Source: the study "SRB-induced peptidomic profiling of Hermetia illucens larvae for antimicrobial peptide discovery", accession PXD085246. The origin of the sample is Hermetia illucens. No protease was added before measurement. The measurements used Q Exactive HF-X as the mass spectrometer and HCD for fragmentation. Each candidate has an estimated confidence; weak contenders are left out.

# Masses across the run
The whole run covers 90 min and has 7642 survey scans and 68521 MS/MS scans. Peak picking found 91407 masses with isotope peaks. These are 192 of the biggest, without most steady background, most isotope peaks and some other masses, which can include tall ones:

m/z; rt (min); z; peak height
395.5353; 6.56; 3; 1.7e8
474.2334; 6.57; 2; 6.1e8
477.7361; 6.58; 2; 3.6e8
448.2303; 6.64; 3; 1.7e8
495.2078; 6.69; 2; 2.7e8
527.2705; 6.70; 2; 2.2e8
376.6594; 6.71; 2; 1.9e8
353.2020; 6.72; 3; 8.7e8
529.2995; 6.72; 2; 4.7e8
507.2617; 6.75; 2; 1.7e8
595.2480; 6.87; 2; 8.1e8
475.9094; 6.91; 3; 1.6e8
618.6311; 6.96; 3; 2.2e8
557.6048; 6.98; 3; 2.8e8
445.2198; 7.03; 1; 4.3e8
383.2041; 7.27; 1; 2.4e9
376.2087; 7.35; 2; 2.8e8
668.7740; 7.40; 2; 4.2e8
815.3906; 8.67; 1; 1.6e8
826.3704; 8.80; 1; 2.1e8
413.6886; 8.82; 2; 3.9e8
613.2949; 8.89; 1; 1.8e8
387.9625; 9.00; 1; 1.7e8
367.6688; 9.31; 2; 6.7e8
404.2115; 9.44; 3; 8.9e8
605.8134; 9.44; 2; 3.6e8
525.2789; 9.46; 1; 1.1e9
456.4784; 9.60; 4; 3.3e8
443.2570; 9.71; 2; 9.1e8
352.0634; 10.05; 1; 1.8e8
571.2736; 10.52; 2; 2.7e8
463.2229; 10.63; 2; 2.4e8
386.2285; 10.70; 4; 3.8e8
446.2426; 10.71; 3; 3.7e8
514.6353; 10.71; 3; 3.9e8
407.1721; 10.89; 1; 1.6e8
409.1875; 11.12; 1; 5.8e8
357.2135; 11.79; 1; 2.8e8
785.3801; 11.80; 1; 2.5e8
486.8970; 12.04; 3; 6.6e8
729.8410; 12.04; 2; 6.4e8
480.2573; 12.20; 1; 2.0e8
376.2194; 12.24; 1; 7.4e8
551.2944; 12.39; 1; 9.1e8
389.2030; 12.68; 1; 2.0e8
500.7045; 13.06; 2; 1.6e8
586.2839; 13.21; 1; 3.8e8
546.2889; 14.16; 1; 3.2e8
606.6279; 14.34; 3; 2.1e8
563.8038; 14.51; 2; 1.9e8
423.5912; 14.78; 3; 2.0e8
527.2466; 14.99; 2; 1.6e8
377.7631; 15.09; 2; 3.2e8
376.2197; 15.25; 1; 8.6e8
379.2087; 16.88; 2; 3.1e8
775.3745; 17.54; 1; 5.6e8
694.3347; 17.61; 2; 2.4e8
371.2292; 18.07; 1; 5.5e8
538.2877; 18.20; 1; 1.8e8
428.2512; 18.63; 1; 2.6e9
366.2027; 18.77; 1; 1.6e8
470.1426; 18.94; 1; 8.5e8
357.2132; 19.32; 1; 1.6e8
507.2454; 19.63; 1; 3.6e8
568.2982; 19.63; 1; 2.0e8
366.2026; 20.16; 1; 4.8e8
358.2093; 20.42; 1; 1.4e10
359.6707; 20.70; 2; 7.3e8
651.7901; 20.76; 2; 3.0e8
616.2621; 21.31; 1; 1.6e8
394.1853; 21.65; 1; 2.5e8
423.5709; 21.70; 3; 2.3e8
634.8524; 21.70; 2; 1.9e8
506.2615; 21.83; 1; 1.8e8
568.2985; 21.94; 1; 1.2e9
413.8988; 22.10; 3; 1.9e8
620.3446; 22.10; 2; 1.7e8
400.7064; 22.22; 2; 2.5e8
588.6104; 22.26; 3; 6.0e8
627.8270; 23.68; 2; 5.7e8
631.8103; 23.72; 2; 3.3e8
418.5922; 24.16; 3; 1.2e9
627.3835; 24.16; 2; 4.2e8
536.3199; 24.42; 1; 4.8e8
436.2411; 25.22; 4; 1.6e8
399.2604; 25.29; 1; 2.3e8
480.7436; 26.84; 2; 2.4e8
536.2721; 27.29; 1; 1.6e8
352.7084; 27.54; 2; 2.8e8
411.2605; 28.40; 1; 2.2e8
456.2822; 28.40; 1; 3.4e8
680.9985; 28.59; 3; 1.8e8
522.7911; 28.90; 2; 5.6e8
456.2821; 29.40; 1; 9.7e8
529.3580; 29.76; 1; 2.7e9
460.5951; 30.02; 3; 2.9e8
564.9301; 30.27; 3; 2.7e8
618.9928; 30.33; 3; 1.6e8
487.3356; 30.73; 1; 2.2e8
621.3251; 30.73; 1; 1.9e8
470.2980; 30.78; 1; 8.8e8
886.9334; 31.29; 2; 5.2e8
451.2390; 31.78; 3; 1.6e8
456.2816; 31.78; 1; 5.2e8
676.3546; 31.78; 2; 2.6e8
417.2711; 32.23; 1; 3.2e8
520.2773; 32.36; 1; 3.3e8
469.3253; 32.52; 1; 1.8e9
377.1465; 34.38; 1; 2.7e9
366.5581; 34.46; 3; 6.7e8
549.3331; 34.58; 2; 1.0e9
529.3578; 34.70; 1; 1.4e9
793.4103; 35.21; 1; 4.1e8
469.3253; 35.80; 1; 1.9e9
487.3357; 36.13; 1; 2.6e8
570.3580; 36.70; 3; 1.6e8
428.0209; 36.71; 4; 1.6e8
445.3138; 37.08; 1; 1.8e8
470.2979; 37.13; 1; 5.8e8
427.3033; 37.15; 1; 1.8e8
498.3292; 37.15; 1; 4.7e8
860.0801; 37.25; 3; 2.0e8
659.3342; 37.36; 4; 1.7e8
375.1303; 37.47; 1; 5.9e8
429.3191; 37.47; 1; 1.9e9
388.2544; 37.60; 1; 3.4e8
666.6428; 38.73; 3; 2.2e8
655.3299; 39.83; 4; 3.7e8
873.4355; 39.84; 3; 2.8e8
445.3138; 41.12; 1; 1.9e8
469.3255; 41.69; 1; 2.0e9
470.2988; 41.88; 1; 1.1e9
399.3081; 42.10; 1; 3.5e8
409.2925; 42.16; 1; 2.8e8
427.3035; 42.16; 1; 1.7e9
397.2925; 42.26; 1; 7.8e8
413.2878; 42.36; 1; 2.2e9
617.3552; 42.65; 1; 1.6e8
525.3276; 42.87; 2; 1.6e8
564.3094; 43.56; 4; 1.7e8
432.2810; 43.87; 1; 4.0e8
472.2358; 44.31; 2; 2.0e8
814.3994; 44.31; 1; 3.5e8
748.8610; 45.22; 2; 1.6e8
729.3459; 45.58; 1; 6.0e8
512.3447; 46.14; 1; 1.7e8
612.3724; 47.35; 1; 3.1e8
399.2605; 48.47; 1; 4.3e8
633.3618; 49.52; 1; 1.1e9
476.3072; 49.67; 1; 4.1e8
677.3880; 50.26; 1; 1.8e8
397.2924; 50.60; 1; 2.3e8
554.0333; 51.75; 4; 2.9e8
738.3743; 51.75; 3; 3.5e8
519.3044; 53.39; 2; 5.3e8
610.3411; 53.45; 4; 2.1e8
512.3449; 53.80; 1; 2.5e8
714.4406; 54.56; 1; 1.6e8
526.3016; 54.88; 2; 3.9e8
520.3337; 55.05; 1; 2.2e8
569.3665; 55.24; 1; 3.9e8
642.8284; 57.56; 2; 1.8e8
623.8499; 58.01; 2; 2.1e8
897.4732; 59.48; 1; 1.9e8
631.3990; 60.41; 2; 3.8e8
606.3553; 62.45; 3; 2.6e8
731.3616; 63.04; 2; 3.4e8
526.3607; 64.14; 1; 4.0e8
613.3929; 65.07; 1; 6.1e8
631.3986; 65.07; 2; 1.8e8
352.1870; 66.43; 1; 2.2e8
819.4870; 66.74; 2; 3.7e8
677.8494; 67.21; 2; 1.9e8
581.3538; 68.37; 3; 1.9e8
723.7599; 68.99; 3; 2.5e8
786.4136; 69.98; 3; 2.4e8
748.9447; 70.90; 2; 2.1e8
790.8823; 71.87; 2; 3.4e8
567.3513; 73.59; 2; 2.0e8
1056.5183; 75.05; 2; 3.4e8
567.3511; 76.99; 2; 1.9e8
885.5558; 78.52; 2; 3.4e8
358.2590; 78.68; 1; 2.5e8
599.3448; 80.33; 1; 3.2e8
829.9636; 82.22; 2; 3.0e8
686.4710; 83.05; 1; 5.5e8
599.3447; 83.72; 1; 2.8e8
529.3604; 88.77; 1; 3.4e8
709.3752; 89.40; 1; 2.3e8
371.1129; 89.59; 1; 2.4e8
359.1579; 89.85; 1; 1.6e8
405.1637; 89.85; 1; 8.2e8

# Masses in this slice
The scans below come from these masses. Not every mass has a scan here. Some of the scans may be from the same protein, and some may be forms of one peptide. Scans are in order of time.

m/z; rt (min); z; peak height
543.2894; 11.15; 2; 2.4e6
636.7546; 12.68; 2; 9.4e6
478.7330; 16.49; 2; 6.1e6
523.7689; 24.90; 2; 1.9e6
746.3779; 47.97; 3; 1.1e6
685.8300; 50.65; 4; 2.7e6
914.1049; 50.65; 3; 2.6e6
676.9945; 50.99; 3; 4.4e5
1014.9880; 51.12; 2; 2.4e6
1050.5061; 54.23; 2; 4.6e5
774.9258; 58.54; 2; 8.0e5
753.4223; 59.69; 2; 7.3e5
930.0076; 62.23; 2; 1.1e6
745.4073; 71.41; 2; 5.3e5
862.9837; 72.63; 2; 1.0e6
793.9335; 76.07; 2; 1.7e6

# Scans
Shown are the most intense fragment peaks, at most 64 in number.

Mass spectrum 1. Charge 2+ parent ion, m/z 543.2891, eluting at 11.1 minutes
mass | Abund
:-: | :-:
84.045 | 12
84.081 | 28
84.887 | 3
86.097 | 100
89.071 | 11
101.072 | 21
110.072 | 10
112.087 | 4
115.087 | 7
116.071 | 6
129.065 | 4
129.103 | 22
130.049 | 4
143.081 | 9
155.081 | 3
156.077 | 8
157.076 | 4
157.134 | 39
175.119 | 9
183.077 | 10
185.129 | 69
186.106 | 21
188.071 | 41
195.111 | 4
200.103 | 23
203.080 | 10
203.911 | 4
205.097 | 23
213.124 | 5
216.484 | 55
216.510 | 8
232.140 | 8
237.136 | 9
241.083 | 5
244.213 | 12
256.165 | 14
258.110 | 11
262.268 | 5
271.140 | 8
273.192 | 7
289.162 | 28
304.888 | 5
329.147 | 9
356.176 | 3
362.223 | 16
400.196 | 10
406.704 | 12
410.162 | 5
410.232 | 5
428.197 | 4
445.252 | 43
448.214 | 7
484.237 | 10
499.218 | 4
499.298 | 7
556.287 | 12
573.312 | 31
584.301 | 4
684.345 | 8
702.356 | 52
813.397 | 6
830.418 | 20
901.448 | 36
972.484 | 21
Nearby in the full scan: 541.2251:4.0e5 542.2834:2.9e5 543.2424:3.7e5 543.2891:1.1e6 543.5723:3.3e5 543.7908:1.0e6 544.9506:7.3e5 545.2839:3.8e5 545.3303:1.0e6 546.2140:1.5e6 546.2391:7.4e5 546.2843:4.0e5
Top candidate: IAAQEQGVGGR [99%]
Peaks accounted for: 86.097 = Imm-L/I, 185.129 = b2, 702.356 = y7, 445.252 = y5, 157.134 = a2, 901.448 = y9, 573.312 = y6, 289.162 = y3, 200.103 = internal-AQ, 972.484 = y10, 101.072 = Imm-Q, 830.418 = y8, 256.165 = b3, 556.287 = y6-NH3, 406.704 = y8-H2O++, 84.045 = Imm-E-H2O, 258.110 = internal-QE, 143.081 = internal-AA, 175.119 = y1, 329.147 = internal-AQE, 232.140 = y2, 684.345 = y7-H2O, 271.140 = internal-AAQ, 115.087 = internal-AA-CO, 112.087 = Imm-R-NH3

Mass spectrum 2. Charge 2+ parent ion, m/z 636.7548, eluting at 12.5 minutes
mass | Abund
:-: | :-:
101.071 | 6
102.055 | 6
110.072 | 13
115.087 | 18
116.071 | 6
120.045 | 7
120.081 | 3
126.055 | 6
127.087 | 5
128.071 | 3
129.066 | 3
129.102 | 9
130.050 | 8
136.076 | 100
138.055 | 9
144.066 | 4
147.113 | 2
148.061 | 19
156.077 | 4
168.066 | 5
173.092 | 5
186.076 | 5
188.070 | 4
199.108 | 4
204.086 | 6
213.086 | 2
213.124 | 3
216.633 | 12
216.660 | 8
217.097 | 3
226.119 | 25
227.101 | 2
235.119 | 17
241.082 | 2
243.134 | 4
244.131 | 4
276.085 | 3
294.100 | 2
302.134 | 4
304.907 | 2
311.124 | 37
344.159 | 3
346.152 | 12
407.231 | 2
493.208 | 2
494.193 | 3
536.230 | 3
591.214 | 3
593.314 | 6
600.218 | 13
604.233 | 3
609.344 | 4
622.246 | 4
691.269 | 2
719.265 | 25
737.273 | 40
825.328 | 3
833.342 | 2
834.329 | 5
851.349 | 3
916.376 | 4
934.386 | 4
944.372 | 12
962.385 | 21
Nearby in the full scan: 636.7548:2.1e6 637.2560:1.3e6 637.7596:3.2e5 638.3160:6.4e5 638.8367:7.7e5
Top candidate: HPEEEDPQYE [99%]
Peaks accounted for: 136.076 = Imm-Y, 737.273 = b6, 311.124 = y2, 719.265 = b6-H2O, 226.119 = internal-PQ, 962.385 = b8, 148.061 = y1, 235.119 = b2, 110.072 = Imm-H, 600.218 = internal-PEEED, 944.372 = b8-H2O, 346.152 = b3-H2O, 130.050 = y1-H2O, 102.055 = Imm-E, 101.071 = Imm-Q, 834.329 = b7, 622.246 = b5, 934.386 = a8, 199.108 = internal-PE-CO, 536.230 = y4, 604.233 = b5-H2O, 227.101 = internal-PE, 213.086 = internal-DP, 493.208 = b4

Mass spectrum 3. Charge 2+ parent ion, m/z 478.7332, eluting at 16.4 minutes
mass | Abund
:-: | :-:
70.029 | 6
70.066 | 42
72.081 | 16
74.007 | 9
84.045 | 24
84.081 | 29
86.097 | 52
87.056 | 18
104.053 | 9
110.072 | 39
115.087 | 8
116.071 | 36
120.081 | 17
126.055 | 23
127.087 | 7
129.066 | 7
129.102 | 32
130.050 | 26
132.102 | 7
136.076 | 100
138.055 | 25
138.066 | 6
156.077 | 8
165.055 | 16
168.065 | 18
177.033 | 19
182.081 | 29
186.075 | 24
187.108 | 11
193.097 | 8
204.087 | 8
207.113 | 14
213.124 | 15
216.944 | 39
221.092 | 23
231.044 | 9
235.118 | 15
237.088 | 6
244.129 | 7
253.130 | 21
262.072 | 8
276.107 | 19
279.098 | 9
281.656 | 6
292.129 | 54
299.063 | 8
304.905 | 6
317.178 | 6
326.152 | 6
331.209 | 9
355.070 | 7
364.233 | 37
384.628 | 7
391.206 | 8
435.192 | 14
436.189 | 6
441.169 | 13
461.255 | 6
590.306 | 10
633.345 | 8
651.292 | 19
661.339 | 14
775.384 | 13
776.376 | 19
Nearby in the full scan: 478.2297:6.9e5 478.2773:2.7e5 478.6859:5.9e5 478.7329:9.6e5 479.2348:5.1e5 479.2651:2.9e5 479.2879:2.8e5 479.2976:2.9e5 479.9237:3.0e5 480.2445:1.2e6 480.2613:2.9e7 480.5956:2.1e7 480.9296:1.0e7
Top candidate: SFRQAANY [60%]
Peaks accounted for: 136.076 = Imm-Y, 182.081 = y1, 84.045 = Imm-Q-NH3, 87.056 = Imm-N, 120.081 = Imm-F, 207.113 = a2, 661.339 = b6, 775.384 = b7, 590.306 = b5, 279.098 = y2-NH3, 391.206 = b3, 633.345 = a6

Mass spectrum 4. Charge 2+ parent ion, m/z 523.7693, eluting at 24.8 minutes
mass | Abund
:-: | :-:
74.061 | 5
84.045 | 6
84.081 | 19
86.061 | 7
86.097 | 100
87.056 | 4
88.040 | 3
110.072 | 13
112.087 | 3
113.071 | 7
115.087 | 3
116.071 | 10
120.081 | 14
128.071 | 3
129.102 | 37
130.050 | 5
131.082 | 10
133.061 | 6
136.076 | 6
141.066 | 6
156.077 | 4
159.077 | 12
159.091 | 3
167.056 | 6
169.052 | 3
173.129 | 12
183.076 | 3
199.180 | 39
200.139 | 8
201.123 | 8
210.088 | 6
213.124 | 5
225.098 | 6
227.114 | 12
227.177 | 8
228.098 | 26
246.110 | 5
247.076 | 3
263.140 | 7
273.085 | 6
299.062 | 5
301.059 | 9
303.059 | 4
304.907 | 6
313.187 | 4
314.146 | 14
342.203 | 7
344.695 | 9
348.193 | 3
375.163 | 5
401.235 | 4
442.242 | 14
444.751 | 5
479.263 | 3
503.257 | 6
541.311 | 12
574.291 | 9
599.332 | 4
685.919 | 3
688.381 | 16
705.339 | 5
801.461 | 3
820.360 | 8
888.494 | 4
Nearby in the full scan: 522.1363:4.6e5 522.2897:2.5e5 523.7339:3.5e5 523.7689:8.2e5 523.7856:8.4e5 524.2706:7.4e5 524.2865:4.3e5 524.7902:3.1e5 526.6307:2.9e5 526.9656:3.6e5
Top candidate: LLDMAKQGGN [95%]
Peaks accounted for: 86.097 = Imm-L/I, 199.180 = a2, 84.081 = Imm-K-NH3, 574.291 = y6, 820.360 = y8, 227.177 = b2, 342.203 = b3, 84.045 = Imm-Q-NH3, 503.257 = y5, 133.061 = y1, 705.339 = y7, 375.163 = y4, 87.056 = Imm-N, 88.040 = Imm-D

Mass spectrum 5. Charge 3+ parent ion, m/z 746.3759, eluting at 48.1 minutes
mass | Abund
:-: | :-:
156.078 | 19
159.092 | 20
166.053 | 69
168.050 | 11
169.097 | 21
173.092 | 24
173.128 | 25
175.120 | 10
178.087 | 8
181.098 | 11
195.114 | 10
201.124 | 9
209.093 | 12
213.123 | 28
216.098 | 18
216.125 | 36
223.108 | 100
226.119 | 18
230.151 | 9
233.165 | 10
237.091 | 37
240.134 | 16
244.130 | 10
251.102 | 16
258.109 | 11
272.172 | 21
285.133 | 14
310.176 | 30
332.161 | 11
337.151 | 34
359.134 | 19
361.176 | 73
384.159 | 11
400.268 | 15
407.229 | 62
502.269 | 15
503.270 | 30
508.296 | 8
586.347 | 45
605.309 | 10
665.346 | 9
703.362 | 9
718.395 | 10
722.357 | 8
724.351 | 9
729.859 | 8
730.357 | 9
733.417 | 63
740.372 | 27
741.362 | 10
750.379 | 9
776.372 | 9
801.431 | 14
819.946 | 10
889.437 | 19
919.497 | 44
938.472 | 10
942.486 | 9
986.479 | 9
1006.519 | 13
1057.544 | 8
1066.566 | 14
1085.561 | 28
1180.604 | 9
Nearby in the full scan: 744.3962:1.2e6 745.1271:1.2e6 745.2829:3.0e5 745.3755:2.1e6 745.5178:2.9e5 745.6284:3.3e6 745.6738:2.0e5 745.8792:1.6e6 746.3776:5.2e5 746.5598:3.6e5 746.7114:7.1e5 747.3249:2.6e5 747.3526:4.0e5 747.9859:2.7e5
Top candidate: EPQEDKTKTNFWFWKPR [99%]
Peaks accounted for: 733.417 = y5, 586.347 = y4, 919.497 = y6, 337.151 = b3-H2O, 740.372 = precursor-H2O+++, 272.172 = y2, 159.092 = Imm-W, 400.268 = y3, 1066.566 = y7, 209.093 = b2-H2O, 819.946 = y12++, 175.120 = y1, 703.362 = y16+++, 1180.604 = y8

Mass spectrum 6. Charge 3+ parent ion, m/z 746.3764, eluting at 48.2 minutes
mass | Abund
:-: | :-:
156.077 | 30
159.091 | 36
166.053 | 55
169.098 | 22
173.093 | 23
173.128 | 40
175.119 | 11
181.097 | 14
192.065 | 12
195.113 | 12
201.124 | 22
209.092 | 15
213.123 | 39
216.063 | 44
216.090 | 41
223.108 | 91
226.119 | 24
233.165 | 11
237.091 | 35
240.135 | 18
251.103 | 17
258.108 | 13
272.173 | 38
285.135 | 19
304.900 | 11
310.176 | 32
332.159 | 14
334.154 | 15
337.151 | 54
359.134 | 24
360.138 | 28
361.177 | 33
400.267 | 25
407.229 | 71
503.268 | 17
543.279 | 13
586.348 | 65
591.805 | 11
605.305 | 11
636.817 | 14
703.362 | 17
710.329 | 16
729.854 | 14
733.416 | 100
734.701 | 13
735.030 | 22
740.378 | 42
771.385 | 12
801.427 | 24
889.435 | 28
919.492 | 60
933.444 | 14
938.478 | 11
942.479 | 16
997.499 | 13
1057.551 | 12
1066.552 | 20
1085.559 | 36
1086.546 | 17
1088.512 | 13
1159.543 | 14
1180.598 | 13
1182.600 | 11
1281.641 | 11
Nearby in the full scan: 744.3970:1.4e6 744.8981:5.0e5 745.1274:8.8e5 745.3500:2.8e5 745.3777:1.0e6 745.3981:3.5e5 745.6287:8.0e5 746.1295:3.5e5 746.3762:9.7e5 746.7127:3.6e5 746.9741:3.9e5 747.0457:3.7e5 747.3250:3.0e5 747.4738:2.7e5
The same precursor as scan 5 and at about the same time. The peaks in common include scan 5's y2, y3, y4, y5, y6, y7, y8 and y16+++.
Top candidate: EPQEDKTKTNFWFWKPR [99%]
Peaks accounted for: 733.416 = y5, 586.348 = y4, 919.492 = y6, 337.151 = b3-H2O, 740.378 = precursor-H2O+++, 272.173 = y2, 159.091 = Imm-W, 400.267 = y3, 1066.552 = y7, 703.362 = y16+++, 209.092 = b2-H2O, 997.499 = y15-NH3++, 1180.598 = y8, 175.119 = y1, 1281.641 = y9

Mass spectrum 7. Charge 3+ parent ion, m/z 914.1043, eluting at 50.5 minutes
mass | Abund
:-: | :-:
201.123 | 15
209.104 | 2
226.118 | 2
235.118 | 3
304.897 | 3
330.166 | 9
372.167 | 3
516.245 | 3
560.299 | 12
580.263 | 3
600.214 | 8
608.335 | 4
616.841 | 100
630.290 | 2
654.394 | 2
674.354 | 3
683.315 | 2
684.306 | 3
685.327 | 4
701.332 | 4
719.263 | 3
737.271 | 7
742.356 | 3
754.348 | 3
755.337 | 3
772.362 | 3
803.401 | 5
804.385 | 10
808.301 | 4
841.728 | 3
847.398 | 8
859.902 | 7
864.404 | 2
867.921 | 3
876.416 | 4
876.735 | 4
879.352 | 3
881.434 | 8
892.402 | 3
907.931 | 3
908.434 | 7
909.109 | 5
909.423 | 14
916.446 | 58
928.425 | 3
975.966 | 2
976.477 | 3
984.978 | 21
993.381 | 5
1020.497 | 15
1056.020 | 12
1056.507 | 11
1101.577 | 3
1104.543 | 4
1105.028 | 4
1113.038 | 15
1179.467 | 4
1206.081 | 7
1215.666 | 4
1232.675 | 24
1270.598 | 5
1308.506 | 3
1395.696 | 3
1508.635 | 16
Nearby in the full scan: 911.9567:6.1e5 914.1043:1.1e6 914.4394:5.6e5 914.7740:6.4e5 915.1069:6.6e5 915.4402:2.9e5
Top candidate: SLEWNAAHPEEEDPQYEIASRRL [99%]
Peaks accounted for: 616.841 = y10++, 916.446 = y15++, 1232.675 = y10, 984.978 = y16++, 1508.635 = b13, 201.123 = b2, 1020.497 = y17++, 1113.038 = y19++, 909.423 = b8, 1056.020 = y18++, 804.385 = y20+++, 330.166 = b3, 881.434 = a8, 847.398 = y21+++, 600.214 = internal-PEEED, 1206.081 = y20++, 908.434 = precursor-NH3+++, 803.401 = y13++, 1270.598 = y21++, 701.332 = b6, 1215.666 = y10-NH3, 608.335 = y10-NH3++, 976.477 = y16-NH3++, 516.245 = b4, 674.354 = y11++, 772.362 = b7, 907.931 = y15-NH3++, 755.337 = b7-NH3, 754.348 = b7-H2O, 892.402 = b8-NH3, 372.167 = internal-WNA, 235.118 = internal-HP, 684.306 = b6-NH3, 867.921 = y14++, 683.315 = b6-H2O, 975.966 = y16-H2O++, 630.290 = b5, 226.118 = internal-PQ, 209.104 = internal-AH

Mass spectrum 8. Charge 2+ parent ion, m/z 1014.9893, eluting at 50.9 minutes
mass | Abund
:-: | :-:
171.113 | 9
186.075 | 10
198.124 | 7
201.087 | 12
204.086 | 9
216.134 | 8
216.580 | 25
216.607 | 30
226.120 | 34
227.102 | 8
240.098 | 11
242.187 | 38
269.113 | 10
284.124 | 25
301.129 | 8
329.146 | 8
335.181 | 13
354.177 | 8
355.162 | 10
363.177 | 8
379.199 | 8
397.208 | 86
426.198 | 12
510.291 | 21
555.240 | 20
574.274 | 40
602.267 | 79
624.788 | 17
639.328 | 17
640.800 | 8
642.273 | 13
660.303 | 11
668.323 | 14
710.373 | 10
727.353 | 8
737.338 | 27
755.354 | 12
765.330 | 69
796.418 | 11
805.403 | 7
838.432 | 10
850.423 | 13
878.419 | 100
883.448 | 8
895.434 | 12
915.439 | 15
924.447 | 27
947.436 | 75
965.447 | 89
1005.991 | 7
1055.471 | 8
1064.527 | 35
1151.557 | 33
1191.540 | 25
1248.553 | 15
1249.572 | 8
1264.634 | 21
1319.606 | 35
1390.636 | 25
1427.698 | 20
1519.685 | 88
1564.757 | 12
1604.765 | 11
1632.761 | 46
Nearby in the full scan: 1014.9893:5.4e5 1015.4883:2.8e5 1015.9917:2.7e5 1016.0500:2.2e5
Top candidate: (pyro)-QQPQHYLSPEGAAEIKSY [99%]
Peaks accounted for: 878.419 = b7, 965.447 = b8, 1519.685 = b14, 397.208 = y3, 602.267 = b5, 947.436 = b8-H2O, 765.330 = b6, 1632.761 = b15, 574.274 = a5, 242.187 = internal-IK, 1064.527 = y10, 1319.606 = b12, 226.120 = internal-QP, 1151.557 = y11, 924.447 = b17++, 737.338 = a6, 1191.540 = b10, 284.124 = internal-PEG, 1390.636 = b13, 1264.634 = y12, 510.291 = y4, 1427.698 = y13, 555.240 = internal-PEGAAE, 639.328 = y5, 624.788 = b11++, 1248.553 = b11, 915.439 = b17-H2O++, 850.423 = a7, 895.434 = y16++, 201.087 = internal-AE, 1564.757 = y14, 426.198 = internal-PEGAA, 660.303 = b12++, 1604.765 = a15, 240.098 = b2, 269.113 = y2, 710.373 = y6, 838.432 = y8, 355.162 = internal-PEGA, 354.177 = internal-QPQ, 216.134 = internal-KS, 363.177 = internal-PQH, 379.199 = y3-H2O, 329.146 = internal-EGAA, 301.129 = internal-HY, 227.102 = internal-PE, 198.124 = internal-QP-CO, 1005.991 = precursor-H2O++

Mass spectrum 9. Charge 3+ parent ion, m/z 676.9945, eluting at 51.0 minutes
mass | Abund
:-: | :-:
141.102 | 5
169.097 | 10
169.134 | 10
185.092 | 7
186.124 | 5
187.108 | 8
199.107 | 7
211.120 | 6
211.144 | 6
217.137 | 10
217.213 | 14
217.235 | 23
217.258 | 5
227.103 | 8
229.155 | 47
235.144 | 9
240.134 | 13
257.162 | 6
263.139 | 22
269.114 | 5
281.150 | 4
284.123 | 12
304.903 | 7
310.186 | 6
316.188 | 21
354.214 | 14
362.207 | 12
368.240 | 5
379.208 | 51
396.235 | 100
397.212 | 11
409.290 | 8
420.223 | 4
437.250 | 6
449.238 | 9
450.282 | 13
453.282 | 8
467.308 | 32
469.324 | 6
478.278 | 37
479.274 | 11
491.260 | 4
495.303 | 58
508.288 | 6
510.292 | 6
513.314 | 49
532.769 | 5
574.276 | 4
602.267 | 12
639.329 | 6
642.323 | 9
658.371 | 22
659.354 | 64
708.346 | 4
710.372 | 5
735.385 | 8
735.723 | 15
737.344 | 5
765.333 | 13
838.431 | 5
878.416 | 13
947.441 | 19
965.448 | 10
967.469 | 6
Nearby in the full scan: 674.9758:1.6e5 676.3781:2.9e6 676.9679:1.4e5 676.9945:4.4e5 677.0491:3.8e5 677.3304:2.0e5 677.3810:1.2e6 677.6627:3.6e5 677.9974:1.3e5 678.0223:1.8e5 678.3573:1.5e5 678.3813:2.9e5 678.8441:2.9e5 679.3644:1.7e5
The same neutral mass as scan 8, in a different charge state and at about the same time. Recurring here: scan 8's b7, b8, y2, y3, y4, y5, y6 and y8.
Top candidate: (pyro)-QQPQHYLSPEGAAEIKSY [90%]
Peaks accounted for: 947.441 = b8-H2O, 878.416 = b7, 765.333 = b6, 602.267 = b5, 397.212 = y3, 965.448 = b8, 199.107 = y3++, 639.329 = y5, 510.292 = y4, 967.469 = y9, 710.372 = y6, 269.114 = y2, 532.769 = y10++, 838.431 = y8, 574.276 = a5

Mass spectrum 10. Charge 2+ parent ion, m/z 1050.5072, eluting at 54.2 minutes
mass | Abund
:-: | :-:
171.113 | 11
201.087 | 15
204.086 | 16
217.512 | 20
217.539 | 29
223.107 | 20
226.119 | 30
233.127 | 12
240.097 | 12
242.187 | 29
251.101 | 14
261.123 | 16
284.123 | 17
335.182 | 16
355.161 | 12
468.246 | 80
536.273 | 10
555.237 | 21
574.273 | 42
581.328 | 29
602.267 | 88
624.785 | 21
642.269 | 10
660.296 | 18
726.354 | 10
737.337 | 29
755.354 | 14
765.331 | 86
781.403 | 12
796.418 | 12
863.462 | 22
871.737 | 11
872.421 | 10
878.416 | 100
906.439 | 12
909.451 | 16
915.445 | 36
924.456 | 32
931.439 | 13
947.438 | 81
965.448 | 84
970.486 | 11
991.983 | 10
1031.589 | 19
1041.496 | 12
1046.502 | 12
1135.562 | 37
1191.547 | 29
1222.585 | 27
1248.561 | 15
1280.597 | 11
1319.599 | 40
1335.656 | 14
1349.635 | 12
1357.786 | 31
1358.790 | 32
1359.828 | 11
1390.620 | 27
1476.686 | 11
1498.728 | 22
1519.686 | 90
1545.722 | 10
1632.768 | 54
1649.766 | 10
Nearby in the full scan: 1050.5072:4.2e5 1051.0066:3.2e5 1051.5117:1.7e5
Against scan 8, this peptide measures about 71.04 Da heavier. Shared peaks include that scan's b11, b11++, b12, b12++, b13, b14, b15 and b17++. Moved by the same mass: scan 8's y3 to 468.246 (y4 here), y4 to 581.328 (y5 here), y6 to 781.403 (y7 here), y8 to 909.451 (y9 here), y10 to 1135.562 (y11 here).
Top candidate: (pyro)-QQPQHYLSPEGAAEIKSYA [99%]
Peaks accounted for: 878.416 = b7, 1519.686 = b14, 602.267 = b5, 765.331 = b6, 965.448 = b8, 947.438 = b8-H2O, 468.246 = y4, 1632.768 = b15, 574.273 = a5, 1319.599 = b12, 1135.562 = y11, 915.445 = b17-H2O++, 924.456 = b17++, 226.119 = internal-QP, 242.187 = internal-IK, 581.328 = y5, 1191.547 = b10, 737.337 = a6, 1222.585 = y12, 1390.620 = b13, 1498.728 = y14, 555.237 = internal-PEGAAE, 624.785 = b11++, 223.107 = internal-SY-CO, 660.296 = b12++, 284.123 = internal-PEG, 909.451 = y9, 201.087 = internal-AE, 1248.561 = b11, 251.101 = internal-SY, 1335.656 = y13, 355.161 = internal-PEGA, 781.403 = y7, 1041.496 = precursor-H2O++, 240.097 = b2, 726.354 = internal-PQHYLS, 872.421 = b16-NH3++

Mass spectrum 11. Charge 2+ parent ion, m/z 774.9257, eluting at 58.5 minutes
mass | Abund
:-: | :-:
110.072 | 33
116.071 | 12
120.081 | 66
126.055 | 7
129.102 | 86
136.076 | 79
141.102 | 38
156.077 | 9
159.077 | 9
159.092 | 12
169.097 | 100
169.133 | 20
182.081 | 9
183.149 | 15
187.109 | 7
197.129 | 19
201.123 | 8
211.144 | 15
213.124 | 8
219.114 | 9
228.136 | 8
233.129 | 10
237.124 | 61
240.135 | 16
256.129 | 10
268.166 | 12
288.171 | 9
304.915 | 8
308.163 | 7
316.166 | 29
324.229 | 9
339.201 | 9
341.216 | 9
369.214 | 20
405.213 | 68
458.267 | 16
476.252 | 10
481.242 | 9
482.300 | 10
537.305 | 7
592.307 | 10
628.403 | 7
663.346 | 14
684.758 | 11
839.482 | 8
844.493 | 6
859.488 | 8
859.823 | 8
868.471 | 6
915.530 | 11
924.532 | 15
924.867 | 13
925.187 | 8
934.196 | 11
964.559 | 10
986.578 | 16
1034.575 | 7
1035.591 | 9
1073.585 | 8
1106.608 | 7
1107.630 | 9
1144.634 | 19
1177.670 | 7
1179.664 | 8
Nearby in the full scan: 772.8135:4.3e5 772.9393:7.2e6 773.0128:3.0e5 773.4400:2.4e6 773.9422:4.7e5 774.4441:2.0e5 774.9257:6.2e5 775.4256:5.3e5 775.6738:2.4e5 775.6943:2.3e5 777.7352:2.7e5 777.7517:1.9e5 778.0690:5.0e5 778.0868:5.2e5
Top candidate: SAPIIKSAAYAAPAFA [99%]
Peaks accounted for: 136.076 = Imm-Y, 405.213 = y4, 120.081 = Imm-F, 237.124 = y2, 316.166 = internal-PAF, 369.214 = b4, 1144.634 = b12, 240.135 = internal-AAP, 482.300 = b5, 476.252 = y5, 256.129 = b3, 341.216 = a4, 324.229 = internal-PII, 159.077 = b2, 219.114 = y2-H2O, 228.136 = a3, 1073.585 = b11, 537.305 = b11++, 308.163 = y3

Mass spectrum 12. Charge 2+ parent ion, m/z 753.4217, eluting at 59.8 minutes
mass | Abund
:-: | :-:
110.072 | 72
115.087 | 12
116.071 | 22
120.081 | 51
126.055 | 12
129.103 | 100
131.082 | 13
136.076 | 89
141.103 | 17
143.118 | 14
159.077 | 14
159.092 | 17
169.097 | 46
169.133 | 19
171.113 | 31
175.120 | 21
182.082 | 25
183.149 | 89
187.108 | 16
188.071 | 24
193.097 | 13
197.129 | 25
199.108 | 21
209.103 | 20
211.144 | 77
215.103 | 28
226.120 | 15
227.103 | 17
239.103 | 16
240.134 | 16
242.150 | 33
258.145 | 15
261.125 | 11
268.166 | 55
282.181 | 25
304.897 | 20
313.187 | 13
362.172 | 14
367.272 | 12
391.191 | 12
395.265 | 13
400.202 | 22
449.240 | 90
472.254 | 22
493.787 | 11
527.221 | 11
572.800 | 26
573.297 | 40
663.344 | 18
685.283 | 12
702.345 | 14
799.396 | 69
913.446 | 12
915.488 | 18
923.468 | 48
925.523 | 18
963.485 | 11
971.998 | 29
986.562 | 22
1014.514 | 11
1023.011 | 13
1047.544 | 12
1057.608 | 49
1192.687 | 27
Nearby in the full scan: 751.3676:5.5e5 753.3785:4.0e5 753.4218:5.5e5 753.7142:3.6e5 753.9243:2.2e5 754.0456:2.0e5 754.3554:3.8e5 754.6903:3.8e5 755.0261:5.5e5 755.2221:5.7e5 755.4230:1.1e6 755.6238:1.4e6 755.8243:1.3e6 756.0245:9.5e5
Top candidate: APLIKSAAYAAPLGY [98%]
Peaks accounted for: 449.240 = y4, 136.076 = Imm-Y, 268.166 = internal-PLG, 1057.608 = b11, 169.097 = b2, 282.181 = b3, 182.082 = y1, 986.562 = b10, 141.103 = a2, 239.103 = y2, 240.134 = internal-AAP, 395.265 = b4, 367.272 = a4, 493.787 = b10++
Likely also present: VAAAPVAPVARFAPAP (2+), giving 116.071 = y1, 171.113 = b2, 187.108 = y2, 242.150 = b3, 313.187 = b4, 925.523 = y9, 1192.687 = y12

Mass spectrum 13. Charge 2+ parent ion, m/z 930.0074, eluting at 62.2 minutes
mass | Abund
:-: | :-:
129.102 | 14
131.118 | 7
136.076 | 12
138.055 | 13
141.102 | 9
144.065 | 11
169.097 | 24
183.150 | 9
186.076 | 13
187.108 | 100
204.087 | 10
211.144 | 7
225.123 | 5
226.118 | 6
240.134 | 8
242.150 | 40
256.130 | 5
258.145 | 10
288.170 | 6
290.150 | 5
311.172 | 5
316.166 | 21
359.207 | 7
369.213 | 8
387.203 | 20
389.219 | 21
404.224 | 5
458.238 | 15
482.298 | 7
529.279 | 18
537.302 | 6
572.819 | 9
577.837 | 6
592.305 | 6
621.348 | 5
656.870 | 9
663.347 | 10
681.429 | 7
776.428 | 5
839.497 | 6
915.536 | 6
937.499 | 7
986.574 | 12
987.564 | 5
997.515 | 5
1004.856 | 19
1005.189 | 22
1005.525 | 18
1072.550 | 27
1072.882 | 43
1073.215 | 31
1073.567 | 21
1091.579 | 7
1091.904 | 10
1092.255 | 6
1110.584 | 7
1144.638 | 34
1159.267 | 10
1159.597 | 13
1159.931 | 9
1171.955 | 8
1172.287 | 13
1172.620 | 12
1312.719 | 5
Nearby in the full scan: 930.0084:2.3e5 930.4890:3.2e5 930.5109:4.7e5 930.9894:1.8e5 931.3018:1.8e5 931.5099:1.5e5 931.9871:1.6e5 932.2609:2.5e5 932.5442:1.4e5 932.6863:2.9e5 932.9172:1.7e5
Relative to scan 11, the neutral mass is about 310.16 Da heavier. The peaks in common include scan 11's b3, b4, b5, b11++ and b12.
Top candidate: SAPIIKSAAYAAPAFAAAPA [99%]
Peaks accounted for: 187.108 = y2, 1144.638 = b12, 169.097 = y2-H2O, 316.166 = internal-PAF, 387.203 = internal-APAF, 529.279 = internal-PAFAAA, 458.238 = internal-PAFAA, 136.076 = Imm-Y, 258.145 = y3, 572.819 = b12++, 656.870 = b14++, 240.134 = y3-H2O, 369.213 = b4, 482.298 = b5, 537.302 = b11++, 839.497 = b9, 311.172 = y4-H2O, 621.348 = b13++, 1312.719 = b14, 290.150 = internal-AFA, 256.130 = b3

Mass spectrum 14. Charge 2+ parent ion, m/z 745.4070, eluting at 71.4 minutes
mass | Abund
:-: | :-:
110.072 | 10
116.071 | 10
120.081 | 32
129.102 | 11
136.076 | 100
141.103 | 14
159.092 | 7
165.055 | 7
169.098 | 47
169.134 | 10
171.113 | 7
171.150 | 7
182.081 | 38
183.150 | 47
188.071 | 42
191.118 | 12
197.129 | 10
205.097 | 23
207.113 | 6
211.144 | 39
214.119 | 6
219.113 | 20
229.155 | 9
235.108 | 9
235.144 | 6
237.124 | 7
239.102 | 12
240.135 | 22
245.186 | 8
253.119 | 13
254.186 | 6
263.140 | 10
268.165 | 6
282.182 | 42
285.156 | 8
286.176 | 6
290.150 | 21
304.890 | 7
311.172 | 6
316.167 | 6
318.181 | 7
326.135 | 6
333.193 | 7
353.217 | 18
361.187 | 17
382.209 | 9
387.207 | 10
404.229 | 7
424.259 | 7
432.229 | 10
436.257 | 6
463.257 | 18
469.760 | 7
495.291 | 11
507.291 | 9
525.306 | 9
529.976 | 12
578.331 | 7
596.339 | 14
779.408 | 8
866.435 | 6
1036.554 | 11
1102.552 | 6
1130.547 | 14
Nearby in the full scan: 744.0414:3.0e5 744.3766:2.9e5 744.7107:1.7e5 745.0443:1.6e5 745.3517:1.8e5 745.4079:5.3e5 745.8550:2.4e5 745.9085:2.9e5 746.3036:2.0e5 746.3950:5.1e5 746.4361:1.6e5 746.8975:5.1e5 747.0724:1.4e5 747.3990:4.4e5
Top candidate: AFAAAPAIATAAPIAY [90%]
Peaks accounted for: 136.076 = Imm-Y, 282.182 = internal-PAI, 182.081 = y1, 120.081 = Imm-F, 240.135 = internal-AAP, 290.150 = b3, 219.113 = b2, 463.257 = y4, 353.217 = internal-APAI, 361.187 = b4, 253.119 = y2, 191.118 = a2, 432.229 = b5, 525.306 = internal-PAIATA, 235.108 = y2-H2O, 404.229 = a5, 333.193 = a4, 311.172 = internal-AAAP, 268.165 = internal-IAT-H2O, 286.176 = internal-IAT, 214.119 = internal-AAA

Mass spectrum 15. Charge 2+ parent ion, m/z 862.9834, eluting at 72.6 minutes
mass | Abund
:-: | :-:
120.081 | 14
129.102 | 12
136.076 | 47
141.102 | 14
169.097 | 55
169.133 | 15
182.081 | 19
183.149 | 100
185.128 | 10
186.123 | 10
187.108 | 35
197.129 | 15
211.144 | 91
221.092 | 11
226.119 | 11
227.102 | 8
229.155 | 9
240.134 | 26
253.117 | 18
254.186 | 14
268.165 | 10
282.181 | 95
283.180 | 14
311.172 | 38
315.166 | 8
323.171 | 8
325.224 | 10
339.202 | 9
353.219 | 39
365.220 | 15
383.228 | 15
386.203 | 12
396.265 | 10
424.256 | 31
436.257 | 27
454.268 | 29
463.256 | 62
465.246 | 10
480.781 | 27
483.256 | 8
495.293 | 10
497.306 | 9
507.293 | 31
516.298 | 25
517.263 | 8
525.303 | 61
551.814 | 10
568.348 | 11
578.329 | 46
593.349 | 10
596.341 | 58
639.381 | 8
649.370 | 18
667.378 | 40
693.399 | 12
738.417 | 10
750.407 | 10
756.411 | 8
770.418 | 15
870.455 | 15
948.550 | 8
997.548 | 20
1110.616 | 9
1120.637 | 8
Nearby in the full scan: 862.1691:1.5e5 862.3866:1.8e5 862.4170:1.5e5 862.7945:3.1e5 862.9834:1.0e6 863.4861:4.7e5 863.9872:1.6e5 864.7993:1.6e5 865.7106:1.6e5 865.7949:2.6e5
Top candidate: AAPAITAAPALATAAPIAY [50%] / AAPAITAAPAIATAAPLAY [50%]
I/L variants: identical fragment masses.
Peaks accounted for (first sequence): 282.181 = internal-PAI, 463.256 = y4, 525.303 = b6, 596.341 = b7, 136.076 = Imm-Y, 578.329 = b7-H2O, 667.378 = b8, 353.219 = internal-APAI, 311.172 = b4, 424.256 = b5, 507.293 = b6-H2O, 454.268 = internal-PAITA, 240.134 = b3, 182.081 = y1, 253.117 = y2, 649.370 = b8-H2O, 383.228 = internal-PAIT, 568.348 = a7, 497.306 = a6, 639.381 = a8, 315.166 = internal-ATAA, 948.550 = b11, 1120.637 = b13

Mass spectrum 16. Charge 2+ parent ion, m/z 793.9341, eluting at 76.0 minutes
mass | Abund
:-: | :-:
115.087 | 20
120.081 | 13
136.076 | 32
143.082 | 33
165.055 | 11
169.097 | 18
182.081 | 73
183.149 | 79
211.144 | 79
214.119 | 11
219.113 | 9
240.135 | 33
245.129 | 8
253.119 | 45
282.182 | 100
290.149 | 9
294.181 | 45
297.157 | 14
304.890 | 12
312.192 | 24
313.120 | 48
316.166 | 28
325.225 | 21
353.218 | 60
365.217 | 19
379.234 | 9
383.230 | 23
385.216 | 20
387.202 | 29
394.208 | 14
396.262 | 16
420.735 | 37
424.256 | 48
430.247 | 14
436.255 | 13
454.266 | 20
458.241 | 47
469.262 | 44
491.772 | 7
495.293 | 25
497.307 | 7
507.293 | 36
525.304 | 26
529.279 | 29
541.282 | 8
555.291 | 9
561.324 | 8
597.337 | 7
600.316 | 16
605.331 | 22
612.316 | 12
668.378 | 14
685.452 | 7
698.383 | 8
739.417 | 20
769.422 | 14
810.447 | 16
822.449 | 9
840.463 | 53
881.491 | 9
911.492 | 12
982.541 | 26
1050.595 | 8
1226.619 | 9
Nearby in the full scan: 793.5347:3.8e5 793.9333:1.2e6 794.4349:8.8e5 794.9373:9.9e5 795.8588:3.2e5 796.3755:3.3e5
Relative to scan 14, the neutral mass is about 97.05 Da heavier. The peaks in common include scan 14's y1 and y2. Shifted by that mass: that scan's b2 to 316.166 (b3 here), b3 to 387.202 (b4 here), b4 to 458.241 (b5 here), b5 to 529.279 (b6 here).
Top candidate: PAFAAAPAIATAAPIAY [98%]
Peaks accounted for: 282.182 = internal-PAI, 182.081 = y1, 353.218 = internal-APAI, 458.241 = b5, 253.119 = y2, 240.135 = internal-AAP, 136.076 = Imm-Y, 529.279 = b6, 387.202 = b4, 316.166 = b3, 525.304 = internal-PAIATA, 982.541 = b11, 605.331 = y6, 454.266 = internal-PAIAT, 169.097 = b2, 810.447 = b9, 430.247 = a5, 120.081 = Imm-F, 214.119 = internal-AAA, 881.491 = b10, 290.149 = internal-AFA

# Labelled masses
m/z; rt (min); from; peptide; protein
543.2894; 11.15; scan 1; IAAQEQGVGGR; Pupal cuticle protein Edg-78E (A0A7R8V158)
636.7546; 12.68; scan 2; HPEEEDPQYE; Pupal cuticle protein Edg-78E (A0A7R8V158)
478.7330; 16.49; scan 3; SFRQAANY (uncertain); Uncharacterized protein (A0A7R8YP15), if the peptide is right
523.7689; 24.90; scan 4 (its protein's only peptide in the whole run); LLDMAKQGGN; Medium-chain specific acyl-CoA dehydrogenase, mitochondrial (A0A7R8UIQ8) (rests on one peptide)
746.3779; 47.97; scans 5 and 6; EPQEDKTKTNFWFWKPR; Uncharacterized protein (A0A7R8YP15)
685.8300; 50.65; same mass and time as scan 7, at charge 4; SLEWNAAHPEEEDPQYEIASRRL; Pupal cuticle protein Edg-78E (A0A7R8V158)
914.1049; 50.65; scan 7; SLEWNAAHPEEEDPQYEIASRRL; Pupal cuticle protein Edg-78E (A0A7R8V158)
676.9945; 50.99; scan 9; (pyro)-QQPQHYLSPEGAAEIKSY; Pupal cuticle protein Edg-78E (A0A7R8V158)
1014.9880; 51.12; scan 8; (pyro)-QQPQHYLSPEGAAEIKSY; Pupal cuticle protein Edg-78E (A0A7R8V158)
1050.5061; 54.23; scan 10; (pyro)-QQPQHYLSPEGAAEIKSYA; Pupal cuticle protein Edg-78E (A0A7R8V158)
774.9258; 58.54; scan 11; SAPIIKSAAYAAPAFA; Cuticle protein 16.5 (A0A7R8UJ63)
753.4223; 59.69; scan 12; APLIKSAAYAAPLGY; Cuticle protein 16.5 (A0A7R8UJ63)
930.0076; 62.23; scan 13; SAPIIKSAAYAAPAFAAAPA; Cuticle protein 16.5 (A0A7R8UJ63)
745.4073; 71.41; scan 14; AFAAAPAIATAAPIAY; Cuticle protein 16.5 (A0A7R8UJ63)
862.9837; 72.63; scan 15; AAPAITAAPALATAAPIAY (I or L uncertain); Cuticle protein 16.5 (A0A7R8UJ63)
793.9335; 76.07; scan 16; PAFAAAPAIATAAPIAY; Cuticle protein 16.5 (A0A7R8UJ63)

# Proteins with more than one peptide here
- Scans 1, 2, 7, 8, 9 and 10: 5 peptides of Pupal cuticle protein Edg-78E (HERILL_LOCUS13170, A0A7R8V158). These scans cover residues 17-35, 54-64 and 111-133 of its 133 residues.
- Scans 11, 12, 13, 14, 15 and 16: 6 peptides of Cuticle protein 16.5 (HERILL_LOCUS4717, A0A7R8UJ63). These scans cover residues 79-126 and 157-171 of its 201 residues.